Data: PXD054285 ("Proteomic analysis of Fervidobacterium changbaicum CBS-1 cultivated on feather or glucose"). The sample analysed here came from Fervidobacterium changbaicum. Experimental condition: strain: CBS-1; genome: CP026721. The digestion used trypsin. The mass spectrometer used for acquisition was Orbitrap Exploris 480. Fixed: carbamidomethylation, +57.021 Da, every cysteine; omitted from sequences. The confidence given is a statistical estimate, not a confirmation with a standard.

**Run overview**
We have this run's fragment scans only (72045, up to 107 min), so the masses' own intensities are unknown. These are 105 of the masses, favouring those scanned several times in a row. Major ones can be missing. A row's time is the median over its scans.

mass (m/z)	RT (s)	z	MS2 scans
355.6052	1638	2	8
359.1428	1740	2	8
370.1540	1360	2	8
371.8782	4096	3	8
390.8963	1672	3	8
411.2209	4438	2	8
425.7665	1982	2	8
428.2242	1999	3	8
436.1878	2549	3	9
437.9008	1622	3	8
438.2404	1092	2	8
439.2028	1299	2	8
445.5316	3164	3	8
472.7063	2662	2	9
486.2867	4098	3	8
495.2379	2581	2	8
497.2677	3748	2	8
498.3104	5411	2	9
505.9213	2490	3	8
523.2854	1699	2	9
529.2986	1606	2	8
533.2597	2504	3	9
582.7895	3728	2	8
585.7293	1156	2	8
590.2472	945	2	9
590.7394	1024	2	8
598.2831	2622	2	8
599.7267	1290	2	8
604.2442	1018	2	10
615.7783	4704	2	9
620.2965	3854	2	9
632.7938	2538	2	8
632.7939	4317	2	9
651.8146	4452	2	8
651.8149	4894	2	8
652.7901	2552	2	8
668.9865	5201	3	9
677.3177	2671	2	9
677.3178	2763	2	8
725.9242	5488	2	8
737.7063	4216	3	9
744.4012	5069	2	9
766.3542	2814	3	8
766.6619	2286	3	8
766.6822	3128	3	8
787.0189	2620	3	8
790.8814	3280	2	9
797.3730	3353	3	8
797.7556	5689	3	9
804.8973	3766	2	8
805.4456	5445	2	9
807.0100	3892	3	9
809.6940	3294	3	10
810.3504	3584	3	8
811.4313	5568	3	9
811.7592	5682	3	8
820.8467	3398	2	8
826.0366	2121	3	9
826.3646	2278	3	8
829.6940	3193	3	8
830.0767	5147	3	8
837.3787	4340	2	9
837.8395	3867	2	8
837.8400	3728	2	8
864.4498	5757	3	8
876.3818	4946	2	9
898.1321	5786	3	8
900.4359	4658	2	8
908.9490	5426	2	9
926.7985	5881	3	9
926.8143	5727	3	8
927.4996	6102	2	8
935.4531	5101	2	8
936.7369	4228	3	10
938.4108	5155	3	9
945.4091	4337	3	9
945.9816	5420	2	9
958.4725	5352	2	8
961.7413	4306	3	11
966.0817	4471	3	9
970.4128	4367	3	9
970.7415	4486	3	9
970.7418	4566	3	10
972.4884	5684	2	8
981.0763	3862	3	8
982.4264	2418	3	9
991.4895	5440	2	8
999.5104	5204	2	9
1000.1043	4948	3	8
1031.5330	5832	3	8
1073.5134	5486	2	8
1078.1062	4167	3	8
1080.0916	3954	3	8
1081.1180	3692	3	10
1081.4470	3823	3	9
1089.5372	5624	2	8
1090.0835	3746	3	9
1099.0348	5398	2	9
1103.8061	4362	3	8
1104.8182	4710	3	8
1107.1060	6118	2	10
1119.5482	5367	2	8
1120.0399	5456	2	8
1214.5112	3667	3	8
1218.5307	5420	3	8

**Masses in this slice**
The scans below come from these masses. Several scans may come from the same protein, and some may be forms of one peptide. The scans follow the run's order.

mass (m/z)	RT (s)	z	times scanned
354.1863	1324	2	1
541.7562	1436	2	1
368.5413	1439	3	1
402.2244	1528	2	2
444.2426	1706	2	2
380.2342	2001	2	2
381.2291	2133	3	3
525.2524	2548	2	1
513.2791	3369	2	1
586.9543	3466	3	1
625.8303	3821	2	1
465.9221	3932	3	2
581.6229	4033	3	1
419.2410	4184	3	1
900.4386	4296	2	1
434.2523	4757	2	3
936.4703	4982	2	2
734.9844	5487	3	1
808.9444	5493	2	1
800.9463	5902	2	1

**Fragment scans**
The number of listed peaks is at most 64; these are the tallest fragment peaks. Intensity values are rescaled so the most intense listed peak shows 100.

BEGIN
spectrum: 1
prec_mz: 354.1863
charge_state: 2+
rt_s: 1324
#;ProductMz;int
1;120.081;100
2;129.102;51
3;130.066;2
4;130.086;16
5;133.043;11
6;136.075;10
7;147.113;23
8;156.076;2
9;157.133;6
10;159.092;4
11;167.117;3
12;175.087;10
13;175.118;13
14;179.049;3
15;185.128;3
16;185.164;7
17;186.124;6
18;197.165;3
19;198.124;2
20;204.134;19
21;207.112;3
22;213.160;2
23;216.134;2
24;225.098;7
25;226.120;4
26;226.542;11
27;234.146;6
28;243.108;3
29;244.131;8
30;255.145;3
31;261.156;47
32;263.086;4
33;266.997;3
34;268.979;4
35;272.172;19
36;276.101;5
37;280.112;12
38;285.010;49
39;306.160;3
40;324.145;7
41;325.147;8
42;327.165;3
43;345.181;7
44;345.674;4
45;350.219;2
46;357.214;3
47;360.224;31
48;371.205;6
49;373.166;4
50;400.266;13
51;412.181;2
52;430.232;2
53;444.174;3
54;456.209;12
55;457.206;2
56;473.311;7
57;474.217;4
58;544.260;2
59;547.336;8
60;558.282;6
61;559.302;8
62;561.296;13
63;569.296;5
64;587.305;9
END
Sequence: unidentified

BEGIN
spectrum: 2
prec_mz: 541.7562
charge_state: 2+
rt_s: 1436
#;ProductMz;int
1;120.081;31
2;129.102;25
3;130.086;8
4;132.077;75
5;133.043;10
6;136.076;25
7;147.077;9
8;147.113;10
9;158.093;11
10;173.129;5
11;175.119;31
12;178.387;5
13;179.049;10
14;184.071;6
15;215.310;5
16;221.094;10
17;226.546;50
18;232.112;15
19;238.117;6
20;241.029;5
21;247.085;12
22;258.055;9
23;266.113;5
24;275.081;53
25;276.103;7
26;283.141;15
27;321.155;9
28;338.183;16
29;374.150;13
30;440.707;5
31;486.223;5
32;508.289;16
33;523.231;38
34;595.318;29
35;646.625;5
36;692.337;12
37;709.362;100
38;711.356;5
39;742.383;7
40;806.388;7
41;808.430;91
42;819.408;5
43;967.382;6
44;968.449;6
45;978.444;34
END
Sequence: NCVNSGIYR [confident]
Protein: Glucose-1-phosphate adenylyltransferase (glgC, A0AAE6CEI2)
Marked peaks: 133.043 = imm C(cam); 136.076 = imm Y; 158.093 = y1-17; 175.119 = y1; 247.085 = a2; 258.055 = b2-17; 275.081 = b2; 321.155 = y2-17; 338.183 = y2; 374.150 = b3; 508.289 = y4; 595.318 = y5; 692.337 = y6-17; 709.362 = y6; 808.430 = y7; 968.449 = y8

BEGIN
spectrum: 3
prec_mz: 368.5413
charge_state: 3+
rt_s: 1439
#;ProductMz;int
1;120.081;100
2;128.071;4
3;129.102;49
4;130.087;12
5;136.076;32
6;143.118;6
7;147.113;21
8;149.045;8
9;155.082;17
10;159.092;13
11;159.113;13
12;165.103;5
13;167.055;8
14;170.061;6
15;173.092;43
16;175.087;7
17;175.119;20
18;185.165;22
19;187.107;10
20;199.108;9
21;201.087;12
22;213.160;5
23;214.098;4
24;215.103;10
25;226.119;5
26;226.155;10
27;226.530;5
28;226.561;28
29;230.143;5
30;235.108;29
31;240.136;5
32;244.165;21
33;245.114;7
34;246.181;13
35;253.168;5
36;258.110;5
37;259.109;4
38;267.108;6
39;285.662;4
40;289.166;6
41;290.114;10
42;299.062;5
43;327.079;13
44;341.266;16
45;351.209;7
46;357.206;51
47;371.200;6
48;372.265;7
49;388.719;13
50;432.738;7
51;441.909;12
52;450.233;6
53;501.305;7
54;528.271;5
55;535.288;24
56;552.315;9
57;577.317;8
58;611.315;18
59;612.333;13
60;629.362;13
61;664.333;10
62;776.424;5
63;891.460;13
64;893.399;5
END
Sequence: IVDFQEKPK [confident]
Protein: Glucose-1-phosphate adenylyltransferase (glgC, A0AAE6CEI2)
Marked peaks: 120.081 = imm F; 129.102 = y1-18; 130.087 = y1-17; 147.113 = y1; 185.165 = a2; 213.160 = b2; 226.155 = y2-18; 244.165 = y2; 372.265 = y3; 388.719 = y6(2+); 501.305 = y4; 612.333 = y5-17; 629.362 = y5; 776.424 = y6; 891.460 = y7

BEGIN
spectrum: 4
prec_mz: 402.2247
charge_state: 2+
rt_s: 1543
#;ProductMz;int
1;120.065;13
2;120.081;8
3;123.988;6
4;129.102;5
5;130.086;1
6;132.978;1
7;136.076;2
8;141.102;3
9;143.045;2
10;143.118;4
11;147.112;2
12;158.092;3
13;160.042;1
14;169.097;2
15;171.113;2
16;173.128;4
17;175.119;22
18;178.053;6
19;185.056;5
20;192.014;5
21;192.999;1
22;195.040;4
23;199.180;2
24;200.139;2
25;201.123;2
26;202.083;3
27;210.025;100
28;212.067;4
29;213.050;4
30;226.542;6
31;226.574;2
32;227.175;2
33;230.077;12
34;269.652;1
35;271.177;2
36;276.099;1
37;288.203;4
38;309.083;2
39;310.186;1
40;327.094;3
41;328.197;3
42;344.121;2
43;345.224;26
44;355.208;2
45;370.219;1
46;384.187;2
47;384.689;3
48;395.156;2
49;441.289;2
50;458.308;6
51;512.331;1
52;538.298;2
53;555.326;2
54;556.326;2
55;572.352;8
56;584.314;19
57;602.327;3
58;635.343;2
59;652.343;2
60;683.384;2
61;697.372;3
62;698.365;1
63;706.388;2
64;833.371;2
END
Sequence: PAVQFGGK [doubtful]
Protein: Glucose-1-phosphate adenylyltransferase (glgC, A0AAE6CEI2), if the peptide is right
Marked peaks: 120.081 = imm F; 129.102 = y1-18; 130.086 = y1-17; 141.102 = a2; 147.112 = y1; 169.097 = b2; 635.343 = y6; 706.388 = y7

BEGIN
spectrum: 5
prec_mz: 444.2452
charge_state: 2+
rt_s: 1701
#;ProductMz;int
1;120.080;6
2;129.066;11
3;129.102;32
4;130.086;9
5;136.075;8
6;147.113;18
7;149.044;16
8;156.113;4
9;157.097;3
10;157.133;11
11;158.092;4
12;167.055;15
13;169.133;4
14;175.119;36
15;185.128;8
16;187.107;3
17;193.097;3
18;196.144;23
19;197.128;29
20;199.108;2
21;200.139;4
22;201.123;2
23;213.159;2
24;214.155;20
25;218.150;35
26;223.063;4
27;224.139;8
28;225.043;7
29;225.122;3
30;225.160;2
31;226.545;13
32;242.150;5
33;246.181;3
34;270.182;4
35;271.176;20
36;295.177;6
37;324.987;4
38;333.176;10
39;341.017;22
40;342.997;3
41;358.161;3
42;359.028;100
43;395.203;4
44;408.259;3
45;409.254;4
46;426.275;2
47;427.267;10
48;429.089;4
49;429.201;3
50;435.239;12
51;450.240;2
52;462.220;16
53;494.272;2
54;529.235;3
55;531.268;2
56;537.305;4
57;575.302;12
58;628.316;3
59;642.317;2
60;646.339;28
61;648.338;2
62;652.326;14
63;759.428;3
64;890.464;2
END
Sequence: QLAIEDAK [leaning]
Marked peaks: 129.102 = y1-18; 130.086 = y1-17; 147.113 = y1; 200.139 = y2-18; 201.123 = y2-17; 214.155 = a2; 218.150 = y2; 224.139 = b2-18; 225.122 = b2-17; 242.150 = b2; 295.177 = b3-18; 333.176 = y3; 358.161 = internal-IED; 408.259 = b4-18; 426.275 = b4; 429.201 = internal-AIED; 435.239 = parent-18(2+); 462.220 = y4; 537.305 = b5-18; 575.302 = y5; 646.339 = y6; 652.326 = b6-18; 759.428 = y7

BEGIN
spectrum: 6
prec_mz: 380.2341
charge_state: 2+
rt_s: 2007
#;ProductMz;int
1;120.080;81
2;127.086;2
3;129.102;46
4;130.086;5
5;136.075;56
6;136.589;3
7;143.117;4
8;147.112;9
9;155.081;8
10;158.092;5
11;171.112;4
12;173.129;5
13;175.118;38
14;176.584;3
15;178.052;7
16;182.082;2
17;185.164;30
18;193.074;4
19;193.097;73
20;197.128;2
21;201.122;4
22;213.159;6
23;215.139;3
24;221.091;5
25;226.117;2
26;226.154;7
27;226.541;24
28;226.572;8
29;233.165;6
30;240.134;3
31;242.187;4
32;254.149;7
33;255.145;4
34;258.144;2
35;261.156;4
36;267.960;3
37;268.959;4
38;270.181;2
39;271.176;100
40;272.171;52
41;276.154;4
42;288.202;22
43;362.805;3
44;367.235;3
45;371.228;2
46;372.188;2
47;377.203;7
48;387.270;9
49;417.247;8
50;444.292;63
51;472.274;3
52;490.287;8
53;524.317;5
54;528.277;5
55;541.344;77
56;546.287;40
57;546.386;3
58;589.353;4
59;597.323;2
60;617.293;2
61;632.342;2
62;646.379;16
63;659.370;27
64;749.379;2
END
Sequence: LGVLTEK [fairly confident]
Protein: Glucose-1-phosphate adenylyltransferase (glgC, A0AAE6CEI2)
Marked peaks: 129.102 = y1-18; 130.086 = y1-17; 143.117 = a2; 147.112 = y1; 171.112 = b2; 242.187 = a3; 258.144 = y2-18; 270.181 = b3; 276.154 = y2; 371.228 = parent-18(2+); 377.203 = y3; 472.274 = y4-18; 490.287 = y4; 589.353 = y5; 646.379 = y6

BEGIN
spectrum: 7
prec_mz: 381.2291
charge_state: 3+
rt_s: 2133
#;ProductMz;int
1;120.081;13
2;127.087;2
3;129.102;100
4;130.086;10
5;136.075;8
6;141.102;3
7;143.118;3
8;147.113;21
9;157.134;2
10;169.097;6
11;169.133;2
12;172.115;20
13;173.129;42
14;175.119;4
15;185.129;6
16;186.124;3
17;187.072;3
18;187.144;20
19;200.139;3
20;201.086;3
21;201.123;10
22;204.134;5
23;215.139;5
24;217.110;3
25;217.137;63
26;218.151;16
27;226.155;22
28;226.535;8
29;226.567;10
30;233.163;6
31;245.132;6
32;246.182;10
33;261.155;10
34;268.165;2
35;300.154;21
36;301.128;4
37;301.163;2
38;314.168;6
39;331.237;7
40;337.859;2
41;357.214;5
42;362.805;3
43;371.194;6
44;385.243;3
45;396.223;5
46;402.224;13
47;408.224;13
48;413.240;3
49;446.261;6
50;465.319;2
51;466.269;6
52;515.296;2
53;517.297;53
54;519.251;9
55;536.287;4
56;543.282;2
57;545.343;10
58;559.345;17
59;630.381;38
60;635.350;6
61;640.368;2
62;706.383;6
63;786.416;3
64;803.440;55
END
Sequence: IPKPAVQFGGK [confident]
Protein: Glucose-1-phosphate adenylyltransferase (glgC, A0AAE6CEI2)
Marked peaks: 120.081 = imm F; 129.102 = y1-18; 130.086 = y1-17; 147.113 = y1; 186.124 = y2-18; 204.134 = y2; 261.155 = y3; 268.165 = internal-PAV; 396.223 = internal-PAVQ; 402.224 = y8(2+); 408.224 = y4; 466.269 = y9(2+); 519.251 = y5-17; 536.287 = y5; 635.350 = y6; 706.383 = y7; 786.416 = y8-17; 803.440 = y8

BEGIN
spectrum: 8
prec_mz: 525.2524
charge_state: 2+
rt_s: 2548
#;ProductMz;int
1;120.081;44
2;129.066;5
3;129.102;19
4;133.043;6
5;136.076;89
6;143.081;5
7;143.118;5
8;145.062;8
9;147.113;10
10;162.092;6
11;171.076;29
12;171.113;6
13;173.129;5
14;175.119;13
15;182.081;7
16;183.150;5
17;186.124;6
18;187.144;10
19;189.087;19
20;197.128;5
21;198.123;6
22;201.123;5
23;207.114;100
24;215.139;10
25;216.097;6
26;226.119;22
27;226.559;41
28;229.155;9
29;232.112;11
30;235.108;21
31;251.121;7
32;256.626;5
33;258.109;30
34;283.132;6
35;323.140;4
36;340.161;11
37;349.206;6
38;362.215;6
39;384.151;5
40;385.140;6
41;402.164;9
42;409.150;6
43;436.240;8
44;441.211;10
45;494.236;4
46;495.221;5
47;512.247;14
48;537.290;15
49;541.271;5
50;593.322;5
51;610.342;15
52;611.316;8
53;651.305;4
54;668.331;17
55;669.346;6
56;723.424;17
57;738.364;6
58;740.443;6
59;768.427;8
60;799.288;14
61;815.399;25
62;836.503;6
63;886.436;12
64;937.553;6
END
Sequence: YAFMTSTTK [confident]
Protein: ABC transporter substrate-binding protein (CBS1_00510, A0ABX5QPI8)
Marked peaks: 120.081 = imm F; 129.102 = y1-18; 136.076 = imm Y; 147.113 = y1; 171.076 = internal-TS-18; 189.087 = internal-TS; 207.114 = a2; 235.108 = b2; 349.206 = y3; 436.240 = y4; 537.290 = y5; 651.305 = y6-17; 668.331 = y6; 815.399 = y7; 886.436 = y8

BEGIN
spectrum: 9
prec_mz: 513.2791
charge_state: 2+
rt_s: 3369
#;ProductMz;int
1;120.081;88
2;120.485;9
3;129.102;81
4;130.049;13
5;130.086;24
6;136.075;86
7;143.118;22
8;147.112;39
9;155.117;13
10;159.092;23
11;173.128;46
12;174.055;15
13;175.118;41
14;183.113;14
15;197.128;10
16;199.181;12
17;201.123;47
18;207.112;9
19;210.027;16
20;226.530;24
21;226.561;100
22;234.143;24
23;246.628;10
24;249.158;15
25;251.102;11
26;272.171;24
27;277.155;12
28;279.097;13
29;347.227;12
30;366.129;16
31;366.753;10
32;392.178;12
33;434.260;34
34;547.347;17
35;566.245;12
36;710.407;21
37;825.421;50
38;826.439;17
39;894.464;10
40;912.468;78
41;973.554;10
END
Sequence: LSDYLSLSK [confident]
Protein: Transcriptional attenuator, LytR family (CBS1_02275, A0ABX5QQJ6)
Marked peaks: 129.102 = y1-18; 130.086 = y1-17; 136.075 = imm Y; 147.112 = y1; 173.128 = a2; 183.113 = b2-18; 201.123 = b2; 234.143 = y2; 249.158 = internal-YL-28; 251.102 = internal-DY-28; 277.155 = internal-YL; 279.097 = internal-DY; 347.227 = y3; 366.129 = internal-SDY; 392.178 = internal-DYL; 434.260 = y4; 547.347 = y5; 710.407 = y6; 825.421 = y7; 894.464 = y8-18; 912.468 = y8

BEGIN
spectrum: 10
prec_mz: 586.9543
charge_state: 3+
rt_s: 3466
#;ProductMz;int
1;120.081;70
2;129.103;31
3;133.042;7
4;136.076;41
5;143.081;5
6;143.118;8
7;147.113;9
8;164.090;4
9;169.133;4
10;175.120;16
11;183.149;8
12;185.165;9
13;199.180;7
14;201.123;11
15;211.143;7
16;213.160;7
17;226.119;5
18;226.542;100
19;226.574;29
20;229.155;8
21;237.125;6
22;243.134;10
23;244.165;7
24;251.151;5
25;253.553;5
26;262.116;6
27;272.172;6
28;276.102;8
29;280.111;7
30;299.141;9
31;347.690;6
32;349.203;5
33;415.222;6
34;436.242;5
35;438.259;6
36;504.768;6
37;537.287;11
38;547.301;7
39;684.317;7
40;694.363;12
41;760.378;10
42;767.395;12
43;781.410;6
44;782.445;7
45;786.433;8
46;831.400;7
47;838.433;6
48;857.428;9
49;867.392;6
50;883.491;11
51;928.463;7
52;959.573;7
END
Relative to scan 8, the neutral mass is about 709.35 Da heavier. Recurring here: scan 8's y1, y3, y4 and y5.
Sequence: FPVHVNYAFM(+15.99)TSTTK [confident]
Protein: ABC transporter substrate-binding protein (CBS1_00510, A0ABX5QPI8)
Marked peaks: 120.081 = imm F; 129.103 = y1-18; 136.076 = imm Y; 147.113 = y1; 347.690 = b6(2+); 349.203 = y3; 436.242 = y4; 537.287 = y5; 547.301 = internal-PVHVN; 684.317 = y6; 694.363 = b6; 767.395 = y7-64; 831.400 = y7; 838.433 = y8-64; 857.428 = b7; 928.463 = b8

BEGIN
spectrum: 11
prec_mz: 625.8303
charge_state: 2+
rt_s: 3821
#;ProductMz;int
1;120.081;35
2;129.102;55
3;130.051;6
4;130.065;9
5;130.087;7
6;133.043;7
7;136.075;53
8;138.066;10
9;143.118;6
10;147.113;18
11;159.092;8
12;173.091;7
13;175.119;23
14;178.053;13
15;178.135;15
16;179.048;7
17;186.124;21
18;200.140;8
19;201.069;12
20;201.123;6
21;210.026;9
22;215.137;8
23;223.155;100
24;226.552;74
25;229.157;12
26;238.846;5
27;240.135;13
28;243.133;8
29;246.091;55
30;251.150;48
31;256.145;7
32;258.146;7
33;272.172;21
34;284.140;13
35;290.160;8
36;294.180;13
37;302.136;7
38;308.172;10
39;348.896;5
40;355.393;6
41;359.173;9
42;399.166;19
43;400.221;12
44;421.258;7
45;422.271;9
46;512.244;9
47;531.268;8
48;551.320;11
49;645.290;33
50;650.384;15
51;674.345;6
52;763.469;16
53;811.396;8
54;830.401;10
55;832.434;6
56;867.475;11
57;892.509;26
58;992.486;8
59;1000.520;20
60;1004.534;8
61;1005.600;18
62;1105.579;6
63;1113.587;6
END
Sequence: HIGIGKPWDLD [confident]
Protein: Glucose-1-phosphate adenylyltransferase (glgC, A0AAE6CEI2)
Marked peaks: 159.092 = imm W; 223.155 = a2; 251.150 = b2; 290.160 = b3-18; 308.172 = b3; 399.166 = internal-PWD; 421.258 = b4; 645.290 = y5; 830.401 = y7; 1000.520 = y9; 1004.534 = b9; 1113.587 = y10

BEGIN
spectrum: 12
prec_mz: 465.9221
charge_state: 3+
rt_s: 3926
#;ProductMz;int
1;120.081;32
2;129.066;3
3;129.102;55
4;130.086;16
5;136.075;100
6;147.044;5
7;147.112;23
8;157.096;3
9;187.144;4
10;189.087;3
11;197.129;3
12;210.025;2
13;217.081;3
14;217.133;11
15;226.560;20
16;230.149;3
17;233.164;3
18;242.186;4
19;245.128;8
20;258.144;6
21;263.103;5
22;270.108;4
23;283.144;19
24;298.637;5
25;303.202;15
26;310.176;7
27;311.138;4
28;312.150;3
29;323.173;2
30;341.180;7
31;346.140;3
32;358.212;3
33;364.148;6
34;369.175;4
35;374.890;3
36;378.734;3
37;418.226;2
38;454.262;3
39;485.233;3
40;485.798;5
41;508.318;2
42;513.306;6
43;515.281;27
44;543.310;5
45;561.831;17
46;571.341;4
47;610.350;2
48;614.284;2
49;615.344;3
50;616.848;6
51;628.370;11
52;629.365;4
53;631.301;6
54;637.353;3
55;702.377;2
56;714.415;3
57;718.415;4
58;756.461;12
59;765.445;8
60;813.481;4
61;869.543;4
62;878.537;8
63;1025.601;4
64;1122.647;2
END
Sequence: YFDTLKIPDGVK [confident]
Protein: ABC transporter substrate-binding protein (CBS1_00510, A0ABX5QPI8)
Marked peaks: 120.081 = imm F; 129.102 = y1-18; 130.086 = y1-17; 136.075 = imm Y; 147.112 = y1; 157.096 = internal-GV; 189.087 = internal-DT-28; 217.081 = internal-DT; 242.186 = internal-LK; 258.144 = y5(2+); 263.103 = internal-FD; 270.108 = internal-PDG; 283.144 = a2; 303.202 = y3; 311.138 = b2; 346.140 = internal-FDT-18; 364.148 = internal-FDT; 369.175 = internal-PDGV; 378.734 = y7(2+); 418.226 = y4; 454.262 = internal-KIPD; 485.798 = y9(2+); 515.281 = y5; 543.310 = y10(2+); 610.350 = y6-18; 616.848 = y11(2+); 628.370 = y6; 756.461 = y7; 869.543 = y8

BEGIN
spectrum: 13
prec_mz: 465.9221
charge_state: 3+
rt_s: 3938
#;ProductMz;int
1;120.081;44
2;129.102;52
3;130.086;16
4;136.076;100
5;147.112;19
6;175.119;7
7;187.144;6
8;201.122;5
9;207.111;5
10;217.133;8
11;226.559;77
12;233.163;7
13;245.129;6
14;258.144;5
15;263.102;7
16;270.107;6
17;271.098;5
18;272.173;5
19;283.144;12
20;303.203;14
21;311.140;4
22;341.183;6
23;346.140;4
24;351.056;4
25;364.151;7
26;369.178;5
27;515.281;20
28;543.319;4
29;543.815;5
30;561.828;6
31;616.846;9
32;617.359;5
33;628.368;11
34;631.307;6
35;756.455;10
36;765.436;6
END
The same precursor as scan 12 and at about the same time. Shared peaks include scan 12's y1, y3, y5, y5(2+), y6, y7, y10(2+) and y11(2+).
Sequence: YFDTLKIPDGVK [confident]
Protein: ABC transporter substrate-binding protein (CBS1_00510, A0ABX5QPI8)
Marked peaks: 120.081 = imm F; 129.102 = y1-18; 130.086 = y1-17; 136.076 = imm Y; 147.112 = y1; 258.144 = y5(2+); 263.102 = internal-FD; 270.107 = internal-PDG; 283.144 = a2; 303.203 = y3; 311.140 = b2; 346.140 = internal-FDT-18; 364.151 = internal-FDT; 369.178 = internal-PDGV; 515.281 = y5; 543.319 = y10(2+); 616.846 = y11(2+); 628.368 = y6; 756.455 = y7

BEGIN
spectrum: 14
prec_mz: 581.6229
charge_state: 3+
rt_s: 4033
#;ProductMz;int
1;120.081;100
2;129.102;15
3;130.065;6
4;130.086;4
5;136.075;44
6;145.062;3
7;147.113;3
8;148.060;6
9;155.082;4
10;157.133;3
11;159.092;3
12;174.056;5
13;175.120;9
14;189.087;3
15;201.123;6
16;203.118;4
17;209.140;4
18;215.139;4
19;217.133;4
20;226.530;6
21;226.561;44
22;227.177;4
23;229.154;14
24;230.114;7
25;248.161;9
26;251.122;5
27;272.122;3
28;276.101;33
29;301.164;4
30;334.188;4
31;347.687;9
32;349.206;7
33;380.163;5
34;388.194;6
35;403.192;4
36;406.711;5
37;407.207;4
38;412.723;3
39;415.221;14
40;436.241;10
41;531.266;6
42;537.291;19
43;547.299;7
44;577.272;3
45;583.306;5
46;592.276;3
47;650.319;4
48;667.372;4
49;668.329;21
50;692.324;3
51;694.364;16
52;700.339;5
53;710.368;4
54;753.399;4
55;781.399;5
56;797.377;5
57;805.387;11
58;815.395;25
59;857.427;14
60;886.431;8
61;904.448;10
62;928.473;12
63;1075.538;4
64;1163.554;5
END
Against scan 10, this peptide measures about 15.99 Da lighter. Shared peaks include that scan's b6, b6(2+), b7, b8, y1, y3, y4 and y5. Moved by the same mass: that scan's y6 to 668.329, y7 to 815.395.
Sequence: FPVHVNYAFMTSTTK [confident]
Protein: ABC transporter substrate-binding protein (CBS1_00510, A0ABX5QPI8)
Marked peaks: 120.081 = imm F; 129.102 = y1-18; 130.086 = y1-17; 136.075 = imm Y; 147.113 = y1; 189.087 = internal-TS; 217.133 = a2; 248.161 = y2; 334.188 = internal-PVH; 347.687 = b6(2+); 349.206 = y3; 380.163 = internal-FMT; 436.241 = y4; 537.291 = y5; 547.299 = internal-PVHVN; 650.319 = y6-18; 668.329 = y6; 694.364 = b6; 700.339 = y12(2+); 797.377 = y7-18; 815.395 = y7; 857.427 = b7; 886.431 = y8; 928.473 = b8; 1075.538 = b9; 1163.554 = y10

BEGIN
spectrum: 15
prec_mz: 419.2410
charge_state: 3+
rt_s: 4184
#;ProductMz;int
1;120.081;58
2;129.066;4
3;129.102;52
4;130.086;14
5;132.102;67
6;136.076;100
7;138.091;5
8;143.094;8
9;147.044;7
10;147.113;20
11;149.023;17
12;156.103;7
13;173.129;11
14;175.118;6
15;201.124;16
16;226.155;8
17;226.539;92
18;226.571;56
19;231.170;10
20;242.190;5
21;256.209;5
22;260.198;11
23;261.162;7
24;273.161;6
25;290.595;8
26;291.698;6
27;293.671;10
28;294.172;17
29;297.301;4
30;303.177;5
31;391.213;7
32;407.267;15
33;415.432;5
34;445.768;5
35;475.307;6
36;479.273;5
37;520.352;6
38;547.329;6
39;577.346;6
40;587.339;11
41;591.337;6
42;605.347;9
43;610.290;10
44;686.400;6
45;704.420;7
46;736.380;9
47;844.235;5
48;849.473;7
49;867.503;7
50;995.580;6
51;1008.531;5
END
Sequence: YPKEAFLFLK [confident]
Protein: ABC transporter substrate-binding protein (CBS1_00510, A0ABX5QPI8)
Marked peaks: 120.081 = imm F; 129.102 = y1-18; 130.086 = y1-17; 136.076 = imm Y; 147.113 = y1; 260.198 = y2; 407.267 = y3; 520.352 = y4; 736.380 = b6; 867.503 = y7

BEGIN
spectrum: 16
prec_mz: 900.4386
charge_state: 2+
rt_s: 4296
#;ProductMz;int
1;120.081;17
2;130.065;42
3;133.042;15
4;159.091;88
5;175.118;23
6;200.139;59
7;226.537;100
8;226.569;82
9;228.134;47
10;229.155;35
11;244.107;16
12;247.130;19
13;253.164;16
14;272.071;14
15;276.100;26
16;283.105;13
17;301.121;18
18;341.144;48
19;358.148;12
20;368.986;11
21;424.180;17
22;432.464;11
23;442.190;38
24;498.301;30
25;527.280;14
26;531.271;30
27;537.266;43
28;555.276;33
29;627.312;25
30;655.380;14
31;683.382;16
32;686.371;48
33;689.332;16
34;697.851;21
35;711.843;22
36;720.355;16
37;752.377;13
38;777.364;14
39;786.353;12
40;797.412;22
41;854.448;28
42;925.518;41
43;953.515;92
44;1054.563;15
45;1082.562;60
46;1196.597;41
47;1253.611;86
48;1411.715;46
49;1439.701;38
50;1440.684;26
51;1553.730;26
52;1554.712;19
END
Sequence: LRIDNANGVENGWNID [confident]
Protein: ABC transporter substrate-binding protein (CBS1_00510, A0ABX5QPI8)
Marked peaks: 159.091 = imm W; 247.130 = y2; 253.164 = b2-17; 358.148 = internal-NGW; 498.301 = b4; 627.312 = b12(2+); 683.382 = b6; 711.843 = b13-17(2+); 720.355 = b13(2+); 777.364 = b14(2+); 797.412 = b7; 854.448 = b8; 925.518 = a9; 953.515 = b9; 1054.563 = a10; 1082.562 = b10; 1196.597 = b11; 1253.611 = b12; 1439.701 = b13; 1553.730 = b14

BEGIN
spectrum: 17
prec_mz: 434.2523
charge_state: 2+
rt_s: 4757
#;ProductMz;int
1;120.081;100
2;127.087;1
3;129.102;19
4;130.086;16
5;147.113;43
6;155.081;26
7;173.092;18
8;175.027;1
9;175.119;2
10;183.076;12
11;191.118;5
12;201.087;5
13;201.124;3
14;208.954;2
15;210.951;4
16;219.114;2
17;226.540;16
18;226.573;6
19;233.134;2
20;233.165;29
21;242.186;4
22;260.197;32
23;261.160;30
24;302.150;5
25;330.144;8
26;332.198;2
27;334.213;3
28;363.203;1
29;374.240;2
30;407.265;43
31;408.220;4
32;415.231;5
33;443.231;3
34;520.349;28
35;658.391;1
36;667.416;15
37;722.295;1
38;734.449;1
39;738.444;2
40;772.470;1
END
Against scan 15, the neutral mass is about 388.21 Da lighter. Shared peaks include scan 15's y1, y2, y3 and y4.
Sequence: EAFLFLK [confident]
Protein: ABC transporter substrate-binding protein (CBS1_00510, A0ABX5QPI8)
Marked peaks: 120.081 = imm F; 129.102 = y1-18; 130.086 = y1-17; 147.113 = y1; 173.092 = a2; 183.076 = b2-18; 191.118 = internal-AF-28; 201.087 = b2; 219.114 = internal-AF; 233.165 = internal-FL-28; 242.186 = y2-18; 260.197 = y2; 261.160 = internal-FL; 330.144 = b3-18; 332.198 = internal-AFL; 334.213 = y5(2+); 374.240 = internal-LFL; 407.265 = y3; 443.231 = b4-18; 520.349 = y4; 667.416 = y5

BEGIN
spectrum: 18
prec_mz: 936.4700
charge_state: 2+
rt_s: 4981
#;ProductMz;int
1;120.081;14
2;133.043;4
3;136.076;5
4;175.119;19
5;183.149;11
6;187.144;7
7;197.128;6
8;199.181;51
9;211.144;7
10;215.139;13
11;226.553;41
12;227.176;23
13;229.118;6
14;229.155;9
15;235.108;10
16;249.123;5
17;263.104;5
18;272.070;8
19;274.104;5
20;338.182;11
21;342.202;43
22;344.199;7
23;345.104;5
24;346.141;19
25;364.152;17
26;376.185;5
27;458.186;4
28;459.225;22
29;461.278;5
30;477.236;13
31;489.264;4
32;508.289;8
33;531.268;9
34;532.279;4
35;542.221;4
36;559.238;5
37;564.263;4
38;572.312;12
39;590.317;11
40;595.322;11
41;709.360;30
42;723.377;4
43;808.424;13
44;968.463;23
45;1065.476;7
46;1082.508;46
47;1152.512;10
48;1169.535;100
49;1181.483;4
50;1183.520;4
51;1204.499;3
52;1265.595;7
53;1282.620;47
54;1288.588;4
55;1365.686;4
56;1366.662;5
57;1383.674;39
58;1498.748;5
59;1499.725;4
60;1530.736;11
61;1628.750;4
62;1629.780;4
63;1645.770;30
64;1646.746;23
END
Against scan 2, this peptide measures about 789.43 Da heavier. The peaks in common include that scan's y1, y2, y4, y5, y6, y7 and y8.
Sequence: IIDFTLSNCVNSGIYR [confident]
Protein: Glucose-1-phosphate adenylyltransferase (glgC, A0AAE6CEI2)
Marked peaks: 120.081 = imm F; 133.043 = imm C(cam); 136.076 = imm Y; 175.119 = y1; 187.144 = internal-TL-28; 197.128 = internal-TL-18; 199.181 = a2; 215.139 = internal-TL; 227.176 = b2; 229.118 = internal-ID; 235.108 = internal-DF-28; 249.123 = internal-FT; 263.104 = internal-DF; 338.182 = y2; 342.202 = b3; 346.141 = internal-DFT-18; 364.152 = internal-DFT; 376.185 = internal-IDF; 461.278 = a4; 477.236 = internal-IDFT; 489.264 = b4; 508.289 = y4; 572.312 = b5-18; 590.317 = b5; 595.322 = y5; 709.360 = y6; 808.424 = y7; 968.463 = y8; 1065.476 = y9-17; 1082.508 = y9; 1152.512 = y10-17; 1169.535 = y10; 1265.595 = y11-17; 1282.620 = y11; 1383.674 = y12; 1530.736 = y13; 1628.750 = y14-17; 1645.770 = y14

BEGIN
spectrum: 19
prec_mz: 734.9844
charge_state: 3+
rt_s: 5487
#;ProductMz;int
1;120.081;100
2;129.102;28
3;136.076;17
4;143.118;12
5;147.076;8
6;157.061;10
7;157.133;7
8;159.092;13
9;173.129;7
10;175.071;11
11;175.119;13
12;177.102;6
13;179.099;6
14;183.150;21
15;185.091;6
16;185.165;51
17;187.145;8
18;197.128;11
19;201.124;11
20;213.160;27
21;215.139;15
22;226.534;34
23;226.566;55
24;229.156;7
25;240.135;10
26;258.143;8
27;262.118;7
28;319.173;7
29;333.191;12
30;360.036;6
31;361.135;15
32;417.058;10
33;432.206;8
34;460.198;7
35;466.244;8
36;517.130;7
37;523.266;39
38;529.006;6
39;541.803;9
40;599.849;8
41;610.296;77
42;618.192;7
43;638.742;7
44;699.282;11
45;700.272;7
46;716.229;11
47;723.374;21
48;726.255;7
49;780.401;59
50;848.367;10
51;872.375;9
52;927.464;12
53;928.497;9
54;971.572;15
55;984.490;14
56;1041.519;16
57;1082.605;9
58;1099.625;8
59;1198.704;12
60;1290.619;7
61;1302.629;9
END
Sequence: no confident match

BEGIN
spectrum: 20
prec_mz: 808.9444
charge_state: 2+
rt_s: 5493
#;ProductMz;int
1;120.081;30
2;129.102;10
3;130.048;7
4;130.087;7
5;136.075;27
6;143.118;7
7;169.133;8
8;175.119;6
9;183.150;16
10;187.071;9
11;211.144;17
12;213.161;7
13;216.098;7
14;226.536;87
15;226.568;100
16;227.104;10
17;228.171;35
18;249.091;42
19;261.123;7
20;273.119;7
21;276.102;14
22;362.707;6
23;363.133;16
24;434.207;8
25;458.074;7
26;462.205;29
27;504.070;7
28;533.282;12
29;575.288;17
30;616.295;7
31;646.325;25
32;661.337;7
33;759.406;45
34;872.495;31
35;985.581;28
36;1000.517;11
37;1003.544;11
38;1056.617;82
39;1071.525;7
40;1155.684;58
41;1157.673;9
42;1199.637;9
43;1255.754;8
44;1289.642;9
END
Sequence: M(+15.99)TNVVALILAGGQGTR [confident]
Protein: Glucose-1-phosphate adenylyltransferase (glgC, A0AAE6CEI2)
Marked peaks: 175.119 = y1; 216.098 = internal-TN; 249.091 = b2; 363.133 = b3; 434.207 = a4; 462.205 = b4; 575.288 = y6; 646.325 = y7; 759.406 = y8; 872.495 = y9; 985.581 = y10; 1056.617 = y11; 1155.684 = y12

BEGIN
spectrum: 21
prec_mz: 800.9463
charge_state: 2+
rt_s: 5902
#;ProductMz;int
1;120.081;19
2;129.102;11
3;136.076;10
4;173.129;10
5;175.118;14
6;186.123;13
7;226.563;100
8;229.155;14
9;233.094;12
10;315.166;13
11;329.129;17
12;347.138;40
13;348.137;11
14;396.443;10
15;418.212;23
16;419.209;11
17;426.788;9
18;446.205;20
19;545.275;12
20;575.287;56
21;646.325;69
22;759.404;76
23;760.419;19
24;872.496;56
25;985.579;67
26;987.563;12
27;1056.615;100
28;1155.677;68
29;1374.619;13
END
Relative to scan 20, this peptide measures about 16.00 Da lighter. The peaks in common include scan 20's y1, y6, y7, y8, y9, y10, y11 and y12. Moved by the same mass: that scan's b2 to 233.094, b3 to 347.138, b4 to 446.205.
Sequence: MTNVVALILAGGQGTR [confident]
Protein: Glucose-1-phosphate adenylyltransferase (glgC, A0AAE6CEI2)
Marked peaks: 175.118 = y1; 233.094 = b2; 315.166 = internal-TNV; 329.129 = b3-18; 347.138 = b3; 418.212 = a4; 446.205 = b4; 545.275 = b5; 575.287 = y6; 646.325 = y7; 759.404 = y8; 872.496 = y9; 985.579 = y10; 1056.615 = y11; 1155.677 = y12

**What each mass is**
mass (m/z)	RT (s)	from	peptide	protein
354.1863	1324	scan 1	unknown	-
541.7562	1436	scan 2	NCVNSGIYR	glgC
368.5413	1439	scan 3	IVDFQEKPK	glgC
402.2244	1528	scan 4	PAVQFGGK (only a guess)	glgC, if the peptide is right
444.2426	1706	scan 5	QLAIEDAK (uncertain)	-
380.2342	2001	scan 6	LGVLTEK	glgC
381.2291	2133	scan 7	IPKPAVQFGGK	glgC
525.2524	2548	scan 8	YAFMTSTTK	ABC transporter substrate-binding protein (A0ABX5QPI8)
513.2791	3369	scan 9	LSDYLSLSK	Transcriptional attenuator, LytR family (A0ABX5QQJ6)
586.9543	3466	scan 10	FPVHVNYAFM(+15.99)TSTTK	ABC transporter substrate-binding protein (A0ABX5QPI8)
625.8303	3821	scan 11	HIGIGKPWDLD	glgC
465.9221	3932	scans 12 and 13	YFDTLKIPDGVK	ABC transporter substrate-binding protein (A0ABX5QPI8)
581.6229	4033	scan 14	FPVHVNYAFMTSTTK	ABC transporter substrate-binding protein (A0ABX5QPI8)
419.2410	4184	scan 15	YPKEAFLFLK	ABC transporter substrate-binding protein (A0ABX5QPI8)
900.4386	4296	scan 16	LRIDNANGVENGWNID	ABC transporter substrate-binding protein (A0ABX5QPI8)
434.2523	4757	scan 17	EAFLFLK	ABC transporter substrate-binding protein (A0ABX5QPI8)
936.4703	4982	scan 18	IIDFTLSNCVNSGIYR	glgC
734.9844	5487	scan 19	unknown	-
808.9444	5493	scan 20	M(+15.99)TNVVALILAGGQGTR	glgC
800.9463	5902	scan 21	MTNVVALILAGGQGTR	glgC

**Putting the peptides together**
- Scans 2, 3, 6, 7, 11, 18, 20 and 21: 7 peptides of Glucose-1-phosphate adenylyltransferase (glgC, A0AAE6CEI2). These scans cover residues 1-34, 37-52, 67-77 and 173-181 of its 415 residues. Scan 4 may belong here too.
- Scans 8, 10, 12, 13, 14, 15, 16 and 17: 6 peptides of ABC transporter substrate-binding protein (CBS1_00510, A0ABX5QPI8). These scans cover residues 299-323, 336-351 and 365-376 of its 462 residues.